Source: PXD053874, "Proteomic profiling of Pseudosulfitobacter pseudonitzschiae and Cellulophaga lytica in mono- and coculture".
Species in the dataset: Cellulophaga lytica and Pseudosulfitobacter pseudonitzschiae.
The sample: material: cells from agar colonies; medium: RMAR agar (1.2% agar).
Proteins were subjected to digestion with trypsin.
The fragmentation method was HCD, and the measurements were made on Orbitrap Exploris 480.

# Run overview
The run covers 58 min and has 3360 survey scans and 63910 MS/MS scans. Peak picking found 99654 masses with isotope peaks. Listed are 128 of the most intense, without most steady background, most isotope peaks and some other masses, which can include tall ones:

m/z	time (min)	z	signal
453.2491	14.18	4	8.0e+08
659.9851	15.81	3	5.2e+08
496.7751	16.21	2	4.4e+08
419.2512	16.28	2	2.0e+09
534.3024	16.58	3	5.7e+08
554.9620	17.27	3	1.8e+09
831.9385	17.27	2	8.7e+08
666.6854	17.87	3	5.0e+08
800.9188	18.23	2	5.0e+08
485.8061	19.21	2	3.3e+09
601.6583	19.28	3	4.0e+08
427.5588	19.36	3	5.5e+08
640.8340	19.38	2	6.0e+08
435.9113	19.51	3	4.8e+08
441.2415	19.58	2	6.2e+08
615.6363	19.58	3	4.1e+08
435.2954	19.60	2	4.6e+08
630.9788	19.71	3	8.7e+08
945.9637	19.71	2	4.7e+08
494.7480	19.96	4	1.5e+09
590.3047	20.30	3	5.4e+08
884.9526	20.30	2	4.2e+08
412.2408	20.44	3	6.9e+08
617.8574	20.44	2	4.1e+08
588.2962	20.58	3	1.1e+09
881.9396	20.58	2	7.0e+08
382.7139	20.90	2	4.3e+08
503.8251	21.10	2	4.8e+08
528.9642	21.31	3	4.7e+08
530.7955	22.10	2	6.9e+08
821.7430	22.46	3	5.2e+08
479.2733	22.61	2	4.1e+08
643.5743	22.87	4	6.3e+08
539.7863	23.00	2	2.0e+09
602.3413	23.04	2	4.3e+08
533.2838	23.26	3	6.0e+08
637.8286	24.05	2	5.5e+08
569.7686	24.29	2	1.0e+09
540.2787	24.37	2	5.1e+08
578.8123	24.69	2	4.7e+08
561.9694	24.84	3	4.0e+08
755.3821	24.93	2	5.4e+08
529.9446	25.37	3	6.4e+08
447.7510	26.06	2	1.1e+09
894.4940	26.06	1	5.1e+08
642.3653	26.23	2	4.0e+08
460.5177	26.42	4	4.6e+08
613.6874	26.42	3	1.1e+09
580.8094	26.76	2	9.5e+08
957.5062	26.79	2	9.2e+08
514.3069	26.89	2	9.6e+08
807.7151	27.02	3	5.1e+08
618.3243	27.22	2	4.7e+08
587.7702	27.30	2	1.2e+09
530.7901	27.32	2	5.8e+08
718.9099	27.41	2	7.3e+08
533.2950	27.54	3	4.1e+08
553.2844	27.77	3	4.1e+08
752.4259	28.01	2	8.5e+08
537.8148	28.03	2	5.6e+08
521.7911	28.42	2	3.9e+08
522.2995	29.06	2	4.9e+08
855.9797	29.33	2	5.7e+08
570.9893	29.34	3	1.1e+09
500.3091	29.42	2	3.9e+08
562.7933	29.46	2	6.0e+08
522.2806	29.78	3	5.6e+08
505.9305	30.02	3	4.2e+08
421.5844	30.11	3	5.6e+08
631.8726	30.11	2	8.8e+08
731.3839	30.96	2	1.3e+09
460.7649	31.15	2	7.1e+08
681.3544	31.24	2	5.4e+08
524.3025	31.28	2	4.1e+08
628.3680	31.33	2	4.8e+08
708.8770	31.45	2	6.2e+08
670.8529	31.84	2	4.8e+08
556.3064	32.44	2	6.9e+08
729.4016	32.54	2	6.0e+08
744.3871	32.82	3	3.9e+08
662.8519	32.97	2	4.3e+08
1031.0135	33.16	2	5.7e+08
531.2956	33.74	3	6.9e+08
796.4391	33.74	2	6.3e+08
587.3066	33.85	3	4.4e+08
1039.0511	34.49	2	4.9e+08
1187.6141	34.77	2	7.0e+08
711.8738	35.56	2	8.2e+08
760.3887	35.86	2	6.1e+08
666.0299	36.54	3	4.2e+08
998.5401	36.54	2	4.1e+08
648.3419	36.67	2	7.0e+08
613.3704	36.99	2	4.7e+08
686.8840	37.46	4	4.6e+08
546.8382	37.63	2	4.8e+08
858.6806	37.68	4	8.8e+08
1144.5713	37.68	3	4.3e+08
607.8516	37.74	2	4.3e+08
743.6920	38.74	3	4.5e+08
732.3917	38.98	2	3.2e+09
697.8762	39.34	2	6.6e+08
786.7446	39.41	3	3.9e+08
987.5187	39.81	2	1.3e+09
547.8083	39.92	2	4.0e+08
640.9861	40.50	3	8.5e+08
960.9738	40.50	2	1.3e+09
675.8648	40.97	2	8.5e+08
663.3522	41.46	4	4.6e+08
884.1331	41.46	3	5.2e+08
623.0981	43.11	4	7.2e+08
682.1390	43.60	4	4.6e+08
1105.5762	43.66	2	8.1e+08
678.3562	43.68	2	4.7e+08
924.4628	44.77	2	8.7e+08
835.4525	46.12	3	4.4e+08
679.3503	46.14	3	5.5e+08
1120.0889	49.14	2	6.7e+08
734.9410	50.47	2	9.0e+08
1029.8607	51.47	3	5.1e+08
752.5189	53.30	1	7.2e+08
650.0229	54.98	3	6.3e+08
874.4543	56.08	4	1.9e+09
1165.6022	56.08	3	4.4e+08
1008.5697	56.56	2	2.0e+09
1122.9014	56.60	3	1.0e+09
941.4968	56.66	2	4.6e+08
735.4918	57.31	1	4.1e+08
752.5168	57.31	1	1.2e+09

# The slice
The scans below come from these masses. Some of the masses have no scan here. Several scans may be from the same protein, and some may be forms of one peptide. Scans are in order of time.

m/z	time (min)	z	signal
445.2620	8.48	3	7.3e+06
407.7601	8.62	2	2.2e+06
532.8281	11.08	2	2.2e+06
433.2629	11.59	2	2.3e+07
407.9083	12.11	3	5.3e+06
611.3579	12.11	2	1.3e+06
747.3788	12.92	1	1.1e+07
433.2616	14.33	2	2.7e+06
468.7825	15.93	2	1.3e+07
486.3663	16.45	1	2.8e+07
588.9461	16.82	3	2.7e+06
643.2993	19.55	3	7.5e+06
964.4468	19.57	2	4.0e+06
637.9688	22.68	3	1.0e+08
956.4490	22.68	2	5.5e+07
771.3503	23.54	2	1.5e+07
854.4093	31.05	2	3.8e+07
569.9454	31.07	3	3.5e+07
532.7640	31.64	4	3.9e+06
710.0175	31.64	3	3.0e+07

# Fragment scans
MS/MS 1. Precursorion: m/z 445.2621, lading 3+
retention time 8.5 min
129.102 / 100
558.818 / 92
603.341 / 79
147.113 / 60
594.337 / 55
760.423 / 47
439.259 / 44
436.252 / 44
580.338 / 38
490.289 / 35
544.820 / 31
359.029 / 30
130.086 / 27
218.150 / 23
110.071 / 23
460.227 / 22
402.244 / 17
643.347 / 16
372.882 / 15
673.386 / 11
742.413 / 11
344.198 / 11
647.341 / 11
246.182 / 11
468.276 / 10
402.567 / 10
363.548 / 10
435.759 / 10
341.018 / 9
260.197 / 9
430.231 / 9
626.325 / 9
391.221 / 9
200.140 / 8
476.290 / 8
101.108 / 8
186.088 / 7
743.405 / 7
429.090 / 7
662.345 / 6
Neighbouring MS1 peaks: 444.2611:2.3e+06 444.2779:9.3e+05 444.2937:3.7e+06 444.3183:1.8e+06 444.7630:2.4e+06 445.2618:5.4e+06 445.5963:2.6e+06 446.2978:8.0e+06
Interpretation: ERIPERVVHAK
How sure: 99%
Source protein: catalase (Celly_3031, F0RDA6)
Fragment annotation: [(147.11, "y1 +K"), (218.15, "y2 +A"), (468.28, "y8++"), (391.22, "b6++"), (490.29, "b8++ +VV"), (558.82, "b9++ +H"), (594.34, "b10++ +A"), (129.10, "y1-H2O"), (130.09, "y1-NH3"), (200.14, "y2-H2O"), (439.26, "p-H2O+++"), (101.11, "imm. K"), (110.07, "imm. H")]

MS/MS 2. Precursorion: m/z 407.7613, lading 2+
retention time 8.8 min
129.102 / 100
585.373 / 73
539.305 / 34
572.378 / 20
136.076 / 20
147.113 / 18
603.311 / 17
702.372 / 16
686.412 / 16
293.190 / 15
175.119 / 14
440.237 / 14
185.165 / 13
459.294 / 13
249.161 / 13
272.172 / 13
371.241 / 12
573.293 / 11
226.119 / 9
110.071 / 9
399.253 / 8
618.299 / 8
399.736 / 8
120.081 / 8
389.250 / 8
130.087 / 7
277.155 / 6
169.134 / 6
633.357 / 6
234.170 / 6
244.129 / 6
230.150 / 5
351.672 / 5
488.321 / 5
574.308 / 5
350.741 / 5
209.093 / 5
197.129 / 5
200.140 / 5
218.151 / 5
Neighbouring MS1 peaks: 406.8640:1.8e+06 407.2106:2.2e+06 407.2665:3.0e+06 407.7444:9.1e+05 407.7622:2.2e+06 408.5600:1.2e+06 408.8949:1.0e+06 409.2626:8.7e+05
Interpretation: KTPVLTR
How sure: 99%
Source protein: catalase (Celly_3031, F0RDA6)
Fragment annotation: [(175.12, "y1 +R"), (389.25, "y3 +LT"), (488.32, "y4 +V"), (585.37, "y5 +P"), (293.19, "y5++"), (230.15, "b2 +KT"), (371.24, "y3-H2O")]

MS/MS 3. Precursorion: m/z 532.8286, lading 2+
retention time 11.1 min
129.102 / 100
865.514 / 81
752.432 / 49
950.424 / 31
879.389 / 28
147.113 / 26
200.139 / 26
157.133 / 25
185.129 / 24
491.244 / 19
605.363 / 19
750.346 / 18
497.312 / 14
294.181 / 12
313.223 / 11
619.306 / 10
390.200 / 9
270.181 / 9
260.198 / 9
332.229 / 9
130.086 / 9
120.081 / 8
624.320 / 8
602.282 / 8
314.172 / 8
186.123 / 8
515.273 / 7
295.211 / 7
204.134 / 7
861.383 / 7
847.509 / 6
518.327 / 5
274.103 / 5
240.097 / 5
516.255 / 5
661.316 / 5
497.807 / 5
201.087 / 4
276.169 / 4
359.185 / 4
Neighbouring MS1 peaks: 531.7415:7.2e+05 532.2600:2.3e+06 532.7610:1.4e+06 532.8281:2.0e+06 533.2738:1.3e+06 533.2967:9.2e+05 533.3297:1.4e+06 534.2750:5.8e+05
Interpretation: AKLFSSVGKK
How sure: 99%
Source protein: catalase (Celly_3031, F0RDA6)
Fragment annotation: [(147.11, "y1 +K"), (332.23, "y3 +GK"), (518.33, "y5 +SV"), (605.36, "y6 +S"), (752.43, "y7 +F"), (865.51, "y8 +L"), (497.31, "y9++ +K"), (200.14, "b2 +AK"), (313.22, "b3 +L"), (129.10, "y1-H2O"), (130.09, "y1-NH3"), (294.18, "y6-H2O++"), (847.51, "y8-H2O"), (295.21, "b3-H2O"), (186.12, "int. GK"), (120.08, "imm. F")]

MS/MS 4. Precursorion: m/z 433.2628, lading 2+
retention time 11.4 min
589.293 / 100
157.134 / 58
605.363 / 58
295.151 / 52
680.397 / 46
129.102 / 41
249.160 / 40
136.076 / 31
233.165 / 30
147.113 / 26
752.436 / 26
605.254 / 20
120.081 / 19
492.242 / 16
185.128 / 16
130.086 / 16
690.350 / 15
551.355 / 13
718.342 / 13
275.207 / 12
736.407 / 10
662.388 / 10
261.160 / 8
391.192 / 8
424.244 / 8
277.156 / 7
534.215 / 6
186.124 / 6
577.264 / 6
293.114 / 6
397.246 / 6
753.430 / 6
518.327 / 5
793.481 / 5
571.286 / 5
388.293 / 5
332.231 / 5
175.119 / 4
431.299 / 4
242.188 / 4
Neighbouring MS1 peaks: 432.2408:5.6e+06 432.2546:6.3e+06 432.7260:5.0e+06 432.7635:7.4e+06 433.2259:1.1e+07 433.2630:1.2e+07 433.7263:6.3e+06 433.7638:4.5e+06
Against scan 3, this peptide measures about 199.13 Da lighter. Recurring here: that scan's y1, y3, y5, y6 and y7.
Interpretation: LFSSVGKK
How sure: 99%
Source protein: catalase (Celly_3031, F0RDA6)
Fragment annotation: [(147.11, "y1 +K"), (275.21, "y2 +K"), (332.23, "y3 +G"), (431.30, "y4 +V"), (518.33, "y5 +S"), (605.36, "y6 +S"), (752.44, "y7 +F"), (261.16, "b2 +LF"), (129.10, "y1-H2O"), (130.09, "y1-NH3"), (233.17, "a2"), (120.08, "imm. F")]
Probably co-isolated: ALEYIKK/2 at m/z 432.76, with b2 185.13, y3 388.29, y4 551.36, y5 680.40, y6 793.48

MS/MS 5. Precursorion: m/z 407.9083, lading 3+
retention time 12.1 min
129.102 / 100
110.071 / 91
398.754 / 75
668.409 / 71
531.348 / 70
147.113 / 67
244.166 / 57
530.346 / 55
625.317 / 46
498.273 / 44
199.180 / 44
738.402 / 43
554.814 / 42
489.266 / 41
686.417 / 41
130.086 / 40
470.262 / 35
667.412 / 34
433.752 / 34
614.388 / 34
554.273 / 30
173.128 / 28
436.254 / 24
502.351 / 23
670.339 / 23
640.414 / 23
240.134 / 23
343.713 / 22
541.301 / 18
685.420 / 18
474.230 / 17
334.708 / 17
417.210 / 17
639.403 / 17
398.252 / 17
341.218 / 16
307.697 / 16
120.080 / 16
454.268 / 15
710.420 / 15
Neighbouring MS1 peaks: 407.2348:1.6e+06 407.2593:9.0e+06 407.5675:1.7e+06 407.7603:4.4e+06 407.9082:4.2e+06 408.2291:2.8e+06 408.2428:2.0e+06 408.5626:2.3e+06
Interpretation: LLEKLAHQNR
How sure: 99%
Source protein: catalase (Celly_3031, F0RDA6)
Fragment annotation: [(625.32, "y5"), (738.40, "y6 +L"), (433.75, "y7++ +K"), (498.27, "y8++ +E"), (554.81, "y9++ +L"), (489.27, "y8-H2O++"), (199.18, "a2"), (110.07, "imm. H")]
Probably co-isolated: EKPVVEAPEPK/3 at m/z 408.23, with y1 147.11, y2 244.17, b4 454.27, y4 470.26, y5 541.30, y6 670.34

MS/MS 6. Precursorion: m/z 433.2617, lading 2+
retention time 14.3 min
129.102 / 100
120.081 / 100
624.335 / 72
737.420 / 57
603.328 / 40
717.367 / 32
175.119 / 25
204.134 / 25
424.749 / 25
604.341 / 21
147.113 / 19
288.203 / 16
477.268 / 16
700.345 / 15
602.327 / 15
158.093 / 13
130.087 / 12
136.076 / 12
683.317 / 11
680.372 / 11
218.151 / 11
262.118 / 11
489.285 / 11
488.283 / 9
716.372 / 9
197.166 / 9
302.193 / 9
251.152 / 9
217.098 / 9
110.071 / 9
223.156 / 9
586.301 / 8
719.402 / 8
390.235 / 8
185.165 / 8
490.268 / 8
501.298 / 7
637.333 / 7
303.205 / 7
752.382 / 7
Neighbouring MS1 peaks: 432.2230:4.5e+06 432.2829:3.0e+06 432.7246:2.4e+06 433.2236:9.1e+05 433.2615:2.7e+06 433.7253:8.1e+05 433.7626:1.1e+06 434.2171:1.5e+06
Interpretation: KLFSSVGK
How sure: 99%
Source protein: catalase (Celly_3031, F0RDA6)
Fragment annotation: [(147.11, "y1 +K"), (204.13, "y2 +G"), (303.21, "y3 +V"), (390.24, "y4 +S"), (477.27, "y5 +S"), (624.34, "y6 +F"), (737.42, "y7 +L"), (719.40, "b7"), (129.10, "y1-H2O"), (130.09, "y1-NH3"), (424.75, "p-NH3++"), (120.08, "imm. F")]

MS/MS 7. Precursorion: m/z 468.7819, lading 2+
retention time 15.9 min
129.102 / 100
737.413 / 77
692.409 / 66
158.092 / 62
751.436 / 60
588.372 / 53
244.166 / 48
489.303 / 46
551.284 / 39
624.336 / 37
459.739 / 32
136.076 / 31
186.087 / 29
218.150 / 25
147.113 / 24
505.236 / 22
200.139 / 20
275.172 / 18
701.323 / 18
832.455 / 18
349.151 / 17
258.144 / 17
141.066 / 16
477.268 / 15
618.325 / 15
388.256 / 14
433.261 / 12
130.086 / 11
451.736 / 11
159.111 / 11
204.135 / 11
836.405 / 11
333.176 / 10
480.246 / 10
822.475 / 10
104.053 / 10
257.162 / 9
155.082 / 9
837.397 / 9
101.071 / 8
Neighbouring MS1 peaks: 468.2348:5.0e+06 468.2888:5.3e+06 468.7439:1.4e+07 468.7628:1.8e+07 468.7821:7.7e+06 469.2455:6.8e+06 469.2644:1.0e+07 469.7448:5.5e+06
Relative to scan 6, this peptide measures about 71.04 Da heavier. Recurring here: that scan's y1, y2, y5, y6 and y7.
Interpretation: AKLFSSVGK
How sure: 99%
Source protein: catalase (Celly_3031, F0RDA6)
Fragment annotation: [(147.11, "y1 +K"), (204.14, "y2 +G"), (477.27, "y5 +SSV"), (624.34, "y6 +F"), (737.41, "y7 +L"), (433.26, "y8++ +K"), (200.14, "b2 +AK"), (129.10, "y1-H2O"), (130.09, "y1-NH3")]
Probably co-isolated: NAYVTIQK/2 at m/z 468.76, with b2 186.09, y2 275.17, b3 349.15, y3 388.26, y4 489.30, y5 588.37, y6 751.44, y7 822.48

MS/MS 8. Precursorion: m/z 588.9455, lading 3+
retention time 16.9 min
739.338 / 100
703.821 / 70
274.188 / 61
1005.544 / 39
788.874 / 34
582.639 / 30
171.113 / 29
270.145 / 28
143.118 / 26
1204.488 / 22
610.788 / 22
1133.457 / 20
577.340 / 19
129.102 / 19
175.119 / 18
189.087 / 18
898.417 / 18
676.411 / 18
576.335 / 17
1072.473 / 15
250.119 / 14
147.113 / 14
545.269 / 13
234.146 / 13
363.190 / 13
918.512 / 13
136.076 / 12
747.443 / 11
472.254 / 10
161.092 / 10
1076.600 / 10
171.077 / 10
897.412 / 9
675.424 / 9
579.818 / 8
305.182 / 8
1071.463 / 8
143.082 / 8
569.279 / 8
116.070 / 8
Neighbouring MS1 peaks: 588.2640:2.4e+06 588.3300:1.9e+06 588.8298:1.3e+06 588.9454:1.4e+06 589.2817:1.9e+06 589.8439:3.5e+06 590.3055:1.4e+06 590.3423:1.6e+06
Interpretation: STVAGEMGAADTERDVR
How sure: 90%
Source protein: catalase (Celly_3031, F0RDA6)
Fragment annotation: [(175.12, "y1 +R"), (274.19, "y2 +V"), (545.27, "y10++"), (610.79, "y11++ +M"), (703.82, "y13++ +GE"), (739.34, "y14++ +A"), (788.87, "y15++ +V"), (189.09, "b2 +ST"), (171.08, "b2-H2O"), (270.15, "b3-H2O"), (161.09, "a2"), (143.08, "int. AA"), (143.12, "int. VA-CO"), (171.11, "int. VA")]

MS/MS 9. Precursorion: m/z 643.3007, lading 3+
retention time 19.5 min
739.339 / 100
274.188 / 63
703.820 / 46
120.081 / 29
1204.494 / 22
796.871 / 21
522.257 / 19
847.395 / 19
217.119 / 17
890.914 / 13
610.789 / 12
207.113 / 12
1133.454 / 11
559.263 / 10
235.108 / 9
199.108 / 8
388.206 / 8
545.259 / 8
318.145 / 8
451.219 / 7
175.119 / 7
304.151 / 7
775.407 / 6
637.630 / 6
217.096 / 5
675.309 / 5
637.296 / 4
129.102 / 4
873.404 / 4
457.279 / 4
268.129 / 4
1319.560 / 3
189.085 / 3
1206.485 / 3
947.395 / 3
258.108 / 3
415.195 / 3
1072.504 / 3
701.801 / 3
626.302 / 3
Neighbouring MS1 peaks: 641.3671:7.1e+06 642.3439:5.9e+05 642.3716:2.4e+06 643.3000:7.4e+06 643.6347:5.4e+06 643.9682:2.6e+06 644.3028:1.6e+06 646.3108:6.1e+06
Interpretation: FSTVAGEM[Oxidation]GAADTERDVR
How sure: 90%
Source protein: catalase (Celly_3031, F0RDA6)
Fragment annotation: [(175.12, "y1 +R"), (274.19, "y2 +V"), (775.41, "y6"), (388.21, "y6++"), (796.87, "y15++"), (847.40, "y16++ +T"), (890.91, "y17++ +S"), (235.11, "b2 +FS"), (873.40, "y7-NH3"), (1072.50, "y10-NH3"), (217.10, "b2-H2O"), (318.15, "b3-H2O"), (207.11, "a2"), (637.30, "p-H2O+++"), (637.63, "p-NH3+++"), (258.11, "int. AGE"), (120.08, "imm. F")]

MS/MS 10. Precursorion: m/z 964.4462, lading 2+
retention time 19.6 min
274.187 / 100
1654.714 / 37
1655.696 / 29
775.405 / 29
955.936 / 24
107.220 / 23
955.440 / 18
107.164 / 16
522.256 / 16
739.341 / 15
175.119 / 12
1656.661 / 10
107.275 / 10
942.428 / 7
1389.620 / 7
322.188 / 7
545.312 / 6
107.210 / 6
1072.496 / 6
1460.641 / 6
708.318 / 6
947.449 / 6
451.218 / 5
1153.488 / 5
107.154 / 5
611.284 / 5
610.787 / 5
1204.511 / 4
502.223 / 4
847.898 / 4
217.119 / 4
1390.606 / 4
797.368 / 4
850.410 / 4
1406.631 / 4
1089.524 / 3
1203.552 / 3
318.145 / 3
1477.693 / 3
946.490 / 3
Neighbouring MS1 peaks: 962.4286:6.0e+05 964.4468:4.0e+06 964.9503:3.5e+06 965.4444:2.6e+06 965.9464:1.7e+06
Same neutral mass as scan 9, in a different charge state and at about the same time. Shared peaks include that scan's y1, y2 and y6.
Interpretation: FSTVAGEM[Oxidation]GAADTERDVR
How sure: 90%
Source protein: catalase (Celly_3031, F0RDA6)
Fragment annotation: [(175.12, "y1 +R"), (274.19, "y2 +V"), (545.31, "y4 +RD"), (775.41, "y6 +TE"), (1089.52, "y10"), (1153.49, "b12"), (1654.71, "b16"), (1072.50, "y10-NH3"), (318.15, "b3-H2O"), (955.44, "p-H2O++"), (955.94, "p-NH3++"), (502.22, "int. DTER")]

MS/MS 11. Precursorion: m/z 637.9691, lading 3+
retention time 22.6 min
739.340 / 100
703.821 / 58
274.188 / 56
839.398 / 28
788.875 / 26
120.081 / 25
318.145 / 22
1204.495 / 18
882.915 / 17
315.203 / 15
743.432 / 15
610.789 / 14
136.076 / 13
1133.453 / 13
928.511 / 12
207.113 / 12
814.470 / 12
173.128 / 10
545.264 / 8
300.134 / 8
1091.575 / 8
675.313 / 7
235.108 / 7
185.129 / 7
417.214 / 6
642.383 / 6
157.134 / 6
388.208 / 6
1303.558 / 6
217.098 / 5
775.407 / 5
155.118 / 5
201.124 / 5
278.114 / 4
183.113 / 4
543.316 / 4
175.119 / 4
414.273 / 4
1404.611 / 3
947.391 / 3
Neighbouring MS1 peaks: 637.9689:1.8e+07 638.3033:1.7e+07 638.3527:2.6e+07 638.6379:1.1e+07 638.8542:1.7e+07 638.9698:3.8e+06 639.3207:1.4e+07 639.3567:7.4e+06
Compared with scan 10, the neutral mass is about 15.99 Da lighter. The peaks in common include that scan's y1, y2 and y6.
Interpretation: FSTVAGEMGAADTERDVR
How sure: 99%
Source protein: catalase (Celly_3031, F0RDA6)
Fragment annotation: [(175.12, "y1 +R"), (274.19, "y2 +V"), (775.41, "y6"), (388.21, "y6++"), (545.26, "y10++"), (610.79, "y11++ +M"), (675.31, "y12++ +E"), (703.82, "y13++ +G"), (739.34, "y14++ +A"), (788.88, "y15++ +V"), (839.40, "y16++ +T"), (882.92, "y17++ +S"), (235.11, "b2 +FS"), (217.10, "b2-H2O"), (318.15, "b3-H2O"), (417.21, "b4-H2O"), (207.11, "a2"), (173.13, "int. TV-CO"), (183.11, "int. TV-H2O"), (201.12, "int. TV"), (120.08, "imm. F")]
Probably co-isolated: LAYNATVEVPAK/2 at m/z 638.35, with b2 185.13, y3 315.20, y4 414.27, y5 543.32, y6 642.38, y7 743.43, y8 814.47, y9 928.51, y10 1091.58

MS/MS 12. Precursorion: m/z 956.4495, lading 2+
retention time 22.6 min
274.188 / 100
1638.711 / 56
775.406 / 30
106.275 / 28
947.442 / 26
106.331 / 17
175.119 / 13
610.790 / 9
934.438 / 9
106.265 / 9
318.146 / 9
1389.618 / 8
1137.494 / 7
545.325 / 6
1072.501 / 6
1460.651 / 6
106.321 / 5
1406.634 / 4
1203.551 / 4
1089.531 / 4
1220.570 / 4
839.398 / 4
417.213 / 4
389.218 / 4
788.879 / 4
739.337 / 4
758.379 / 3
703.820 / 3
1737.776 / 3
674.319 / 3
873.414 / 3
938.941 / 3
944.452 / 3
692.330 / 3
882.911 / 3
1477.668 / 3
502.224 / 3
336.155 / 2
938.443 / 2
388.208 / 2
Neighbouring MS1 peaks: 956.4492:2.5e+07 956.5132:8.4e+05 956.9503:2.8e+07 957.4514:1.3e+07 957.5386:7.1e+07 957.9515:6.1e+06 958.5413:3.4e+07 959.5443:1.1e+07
The same neutral mass as scan 11, at another charge and at about the same time. The peaks in common include that scan's y2, y6, y11++, y13++, y14++, y15++, y16++ and y17++.
Interpretation: FSTVAGEMGAADTERDVR
How sure: 99%
Source protein: catalase (Celly_3031, F0RDA6)
Fragment annotation: [(175.12, "y1 +R"), (274.19, "y2 +V"), (389.22, "y3 +D"), (775.41, "y6 +TER"), (1089.53, "y10"), (1220.57, "y11 +M"), (610.79, "y11++"), (1406.63, "y13 +GE"), (703.82, "y13++"), (1477.67, "y14 +A"), (739.34, "y14++"), (788.88, "y15++ +V"), (839.40, "y16++ +T"), (882.91, "y17++ +S"), (336.16, "b3 +FST"), (692.33, "b7"), (1137.49, "b12"), (1638.71, "b16"), (1737.78, "b17 +V"), (758.38, "y6-NH3"), (873.41, "y7-NH3"), (944.45, "y8-NH3"), (1072.50, "y10-NH3"), (1203.55, "y11-NH3"), (1389.62, "y13-NH3"), (1460.65, "y14-NH3"), (318.15, "b3-H2O"), (417.21, "b4-H2O"), (674.32, "b7-H2O"), (947.44, "p-H2O++"), (502.22, "int. DTER")]

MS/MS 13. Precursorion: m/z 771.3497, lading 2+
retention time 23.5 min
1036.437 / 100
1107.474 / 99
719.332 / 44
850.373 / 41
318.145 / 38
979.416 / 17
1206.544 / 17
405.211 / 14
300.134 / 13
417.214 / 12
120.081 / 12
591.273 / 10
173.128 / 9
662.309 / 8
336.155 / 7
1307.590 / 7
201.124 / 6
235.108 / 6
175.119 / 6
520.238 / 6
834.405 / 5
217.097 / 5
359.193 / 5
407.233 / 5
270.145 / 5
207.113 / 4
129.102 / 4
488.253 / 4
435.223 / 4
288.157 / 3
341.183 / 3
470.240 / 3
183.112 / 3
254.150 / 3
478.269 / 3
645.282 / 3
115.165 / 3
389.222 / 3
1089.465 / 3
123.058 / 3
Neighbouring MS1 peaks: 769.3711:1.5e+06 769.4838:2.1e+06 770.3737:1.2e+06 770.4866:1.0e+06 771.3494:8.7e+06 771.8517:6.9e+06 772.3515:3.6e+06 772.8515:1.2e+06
Relative to scan 12, the neutral mass is about 370.20 Da lighter. Recurring here: that scan's b3 and y1. Moved by the same mass: scan 12's y6 to 405.21 (y3 here), y10 to 719.33 (y7 here), y11 to 850.37 (y8 here), y13 to 1036.44 (y10 here), y14 to 1107.47 (y11 here).
Interpretation: FSTVAGEMGAADTER
How sure: 99%
Source protein: catalase (Celly_3031, F0RDA6)
Fragment annotation: [(175.12, "y1 +R"), (405.21, "y3 +TE"), (520.24, "y4 +D"), (591.27, "y5 +A"), (662.31, "y6 +A"), (719.33, "y7 +G"), (850.37, "y8 +M"), (979.42, "y9 +E"), (1036.44, "y10 +G"), (1107.47, "y11 +A"), (1206.54, "y12 +V"), (1307.59, "y13 +T"), (235.11, "b2 +FS"), (336.16, "b3 +T"), (435.22, "b4 +V"), (645.28, "y6-NH3"), (1089.47, "y11-H2O"), (217.10, "b2-H2O"), (318.15, "b3-H2O"), (417.21, "b4-H2O"), (488.25, "b5-H2O"), (207.11, "a2"), (173.13, "int. TV-CO"), (183.11, "int. TV-H2O"), (201.12, "int. TV"), (270.15, "int. STV-H2O"), (288.16, "int. STV"), (359.19, "int. STVA"), (120.08, "imm. F")]

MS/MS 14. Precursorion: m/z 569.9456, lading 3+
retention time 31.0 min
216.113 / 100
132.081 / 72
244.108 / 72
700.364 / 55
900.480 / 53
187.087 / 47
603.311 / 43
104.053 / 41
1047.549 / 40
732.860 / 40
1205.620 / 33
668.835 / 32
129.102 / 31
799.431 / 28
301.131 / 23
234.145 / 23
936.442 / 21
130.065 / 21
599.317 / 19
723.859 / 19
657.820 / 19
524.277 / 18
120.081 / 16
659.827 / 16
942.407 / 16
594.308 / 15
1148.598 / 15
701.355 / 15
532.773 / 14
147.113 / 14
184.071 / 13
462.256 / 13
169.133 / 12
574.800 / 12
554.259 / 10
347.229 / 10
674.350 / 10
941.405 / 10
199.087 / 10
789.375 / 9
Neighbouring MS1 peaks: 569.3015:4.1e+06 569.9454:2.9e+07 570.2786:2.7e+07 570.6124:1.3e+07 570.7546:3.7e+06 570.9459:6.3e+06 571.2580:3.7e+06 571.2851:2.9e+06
Interpretation: GWGAMGTFTVTHDISK
How sure: 99%
Source protein: catalase (Celly_3031, F0RDA6)
Fragment annotation: [(147.11, "y1 +K"), (234.15, "y2 +S"), (347.23, "y3 +I"), (462.26, "y4 +D"), (599.32, "y5 +H"), (700.36, "y6 +T"), (799.43, "y7 +V"), (900.48, "y8 +T"), (1047.55, "y9 +F"), (524.28, "y9++"), (1148.60, "y10 +T"), (574.80, "y10++"), (1205.62, "y11 +G"), (603.31, "y11++"), (668.84, "y12++ +M"), (732.86, "y14++ +GA"), (244.11, "b2 +GW"), (301.13, "b3 +G"), (129.10, "y1-H2O"), (594.31, "y11-H2O++"), (659.83, "y12-H2O++"), (723.86, "y14-H2O++"), (216.11, "a2"), (104.05, "imm. M"), (120.08, "imm. F")]

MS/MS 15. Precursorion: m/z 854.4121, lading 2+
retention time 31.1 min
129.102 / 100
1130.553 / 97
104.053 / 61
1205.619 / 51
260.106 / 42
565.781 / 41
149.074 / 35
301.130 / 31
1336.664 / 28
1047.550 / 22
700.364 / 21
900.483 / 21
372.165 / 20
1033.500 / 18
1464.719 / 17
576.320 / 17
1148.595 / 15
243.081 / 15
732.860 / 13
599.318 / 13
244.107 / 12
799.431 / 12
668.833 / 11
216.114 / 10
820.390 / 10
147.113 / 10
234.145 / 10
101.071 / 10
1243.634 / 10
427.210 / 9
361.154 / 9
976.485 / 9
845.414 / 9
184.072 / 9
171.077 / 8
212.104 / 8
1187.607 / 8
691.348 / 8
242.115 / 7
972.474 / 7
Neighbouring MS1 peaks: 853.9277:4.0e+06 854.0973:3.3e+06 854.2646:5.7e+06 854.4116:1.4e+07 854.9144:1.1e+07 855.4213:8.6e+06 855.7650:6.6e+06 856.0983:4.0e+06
The same neutral mass as scan 14, at another charge and at about the same time. The peaks in common include that scan's y6, y7, y8, y9, y10, y11, y12++ and y14++.
Interpretation: GWGAMGTFTVTHDISK
How sure: 99%
Source protein: catalase (Celly_3031, F0RDA6)
Fragment annotation: [(147.11, "y1 +K"), (234.15, "y2 +S"), (599.32, "y5 +HDI"), (700.36, "y6 +T"), (799.43, "y7 +V"), (900.48, "y8 +T"), (1047.55, "y9 +F"), (1148.60, "y10 +T"), (1205.62, "y11 +G"), (1336.66, "y12 +M"), (668.83, "y12++"), (1464.72, "y14 +GA"), (732.86, "y14++"), (244.11, "b2 +GW"), (301.13, "b3 +G"), (372.17, "b4 +A"), (129.10, "y1-H2O"), (1187.61, "y11-H2O"), (216.11, "a2"), (845.41, "p-H2O++"), (260.11, "int. GAM"), (361.15, "int. AMGT"), (104.05, "imm. M")]

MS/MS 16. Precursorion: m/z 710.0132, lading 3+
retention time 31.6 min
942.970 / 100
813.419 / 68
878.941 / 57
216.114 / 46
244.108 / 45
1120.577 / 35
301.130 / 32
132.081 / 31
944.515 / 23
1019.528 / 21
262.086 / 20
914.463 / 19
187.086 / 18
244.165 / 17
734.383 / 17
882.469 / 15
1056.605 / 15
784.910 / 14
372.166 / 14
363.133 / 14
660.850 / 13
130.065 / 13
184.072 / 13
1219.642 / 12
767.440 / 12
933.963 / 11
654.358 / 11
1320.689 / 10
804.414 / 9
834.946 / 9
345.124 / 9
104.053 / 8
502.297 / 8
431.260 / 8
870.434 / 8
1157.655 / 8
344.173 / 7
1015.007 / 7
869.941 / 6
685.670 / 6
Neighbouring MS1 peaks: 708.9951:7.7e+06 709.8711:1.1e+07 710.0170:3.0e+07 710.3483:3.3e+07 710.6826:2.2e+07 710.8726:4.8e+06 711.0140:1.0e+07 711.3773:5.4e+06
Relative to scan 14, the neutral mass is about 420.20 Da heavier. The peaks in common include scan 14's b2 and b3. Shifted by that mass: scan 14's y2 to 654.36 (y5 here), y3 to 767.44 (y6 here), y4 to 882.47 (y7 here), y5 to 1019.53 (y8 here), y6 to 1120.58 (y9 here).
Interpretation: GWGAMGTFTVTHDISKYTR
How sure: 99%
Source protein: catalase (Celly_3031, F0RDA6)
Fragment annotation: [(654.36, "y5"), (767.44, "y6 +I"), (882.47, "y7 +D"), (1019.53, "y8 +H"), (1120.58, "y9 +T"), (1219.64, "y10 +V"), (1320.69, "y11 +T"), (660.85, "y11++"), (734.38, "y12++ +F"), (784.91, "y13++ +T"), (813.42, "y14++ +G"), (878.94, "y15++ +M"), (914.46, "y16++ +A"), (942.97, "y17++ +G"), (244.11, "b2 +GW"), (301.13, "b3 +G"), (372.17, "b4 +A"), (804.41, "y14-H2O++"), (869.94, "y15-H2O++"), (870.43, "y15-NH3++"), (933.96, "y17-H2O++"), (216.11, "a2"), (344.17, "a4"), (104.05, "imm. M")]
Probably co-isolated: M[Oxidation]NTIGGDVLAGLNK/2 at m/z 709.87, with b2 262.09, b3 363.13, y4 431.26, y5 502.30, y11 1056.61, y12 1157.66

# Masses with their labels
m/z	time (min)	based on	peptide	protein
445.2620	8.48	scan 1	ERIPERVVHAK	catalase (F0RDA6)
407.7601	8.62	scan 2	KTPVLTR	catalase (F0RDA6)
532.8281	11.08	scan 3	AKLFSSVGKK	catalase (F0RDA6)
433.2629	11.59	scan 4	LFSSVGKK	catalase (F0RDA6)
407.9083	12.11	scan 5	LLEKLAHQNR	catalase (F0RDA6)
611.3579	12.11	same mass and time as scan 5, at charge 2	LLEKLAHQNR	catalase (F0RDA6)
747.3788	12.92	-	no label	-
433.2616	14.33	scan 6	KLFSSVGK	catalase (F0RDA6)
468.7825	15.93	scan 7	AKLFSSVGK	catalase (F0RDA6)
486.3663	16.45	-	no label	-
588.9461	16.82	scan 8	STVAGEMGAADTERDVR	catalase (F0RDA6)
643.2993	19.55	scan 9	FSTVAGEM[Oxidation]GAADTERDVR	catalase (F0RDA6)
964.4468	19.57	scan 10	FSTVAGEM[Oxidation]GAADTERDVR	catalase (F0RDA6)
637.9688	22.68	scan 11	FSTVAGEMGAADTERDVR	catalase (F0RDA6)
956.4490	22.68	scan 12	FSTVAGEMGAADTERDVR	catalase (F0RDA6)
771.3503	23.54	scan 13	FSTVAGEMGAADTER	catalase (F0RDA6)
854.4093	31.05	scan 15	GWGAMGTFTVTHDISK	catalase (F0RDA6)
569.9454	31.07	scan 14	GWGAMGTFTVTHDISK	catalase (F0RDA6)
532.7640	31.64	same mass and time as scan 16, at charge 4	GWGAMGTFTVTHDISKYTR	catalase (F0RDA6)
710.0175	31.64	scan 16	GWGAMGTFTVTHDISKYTR	catalase (F0RDA6)

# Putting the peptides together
- Scans 1, 2, 3, 4, 5, 6, 7, 8, 9, 10, 11, 12, 13, 14, 15 and 16: 12 peptides of catalase (Celly_3031, F0RDA6). These scans cover residues 36-109 of its 485 residues.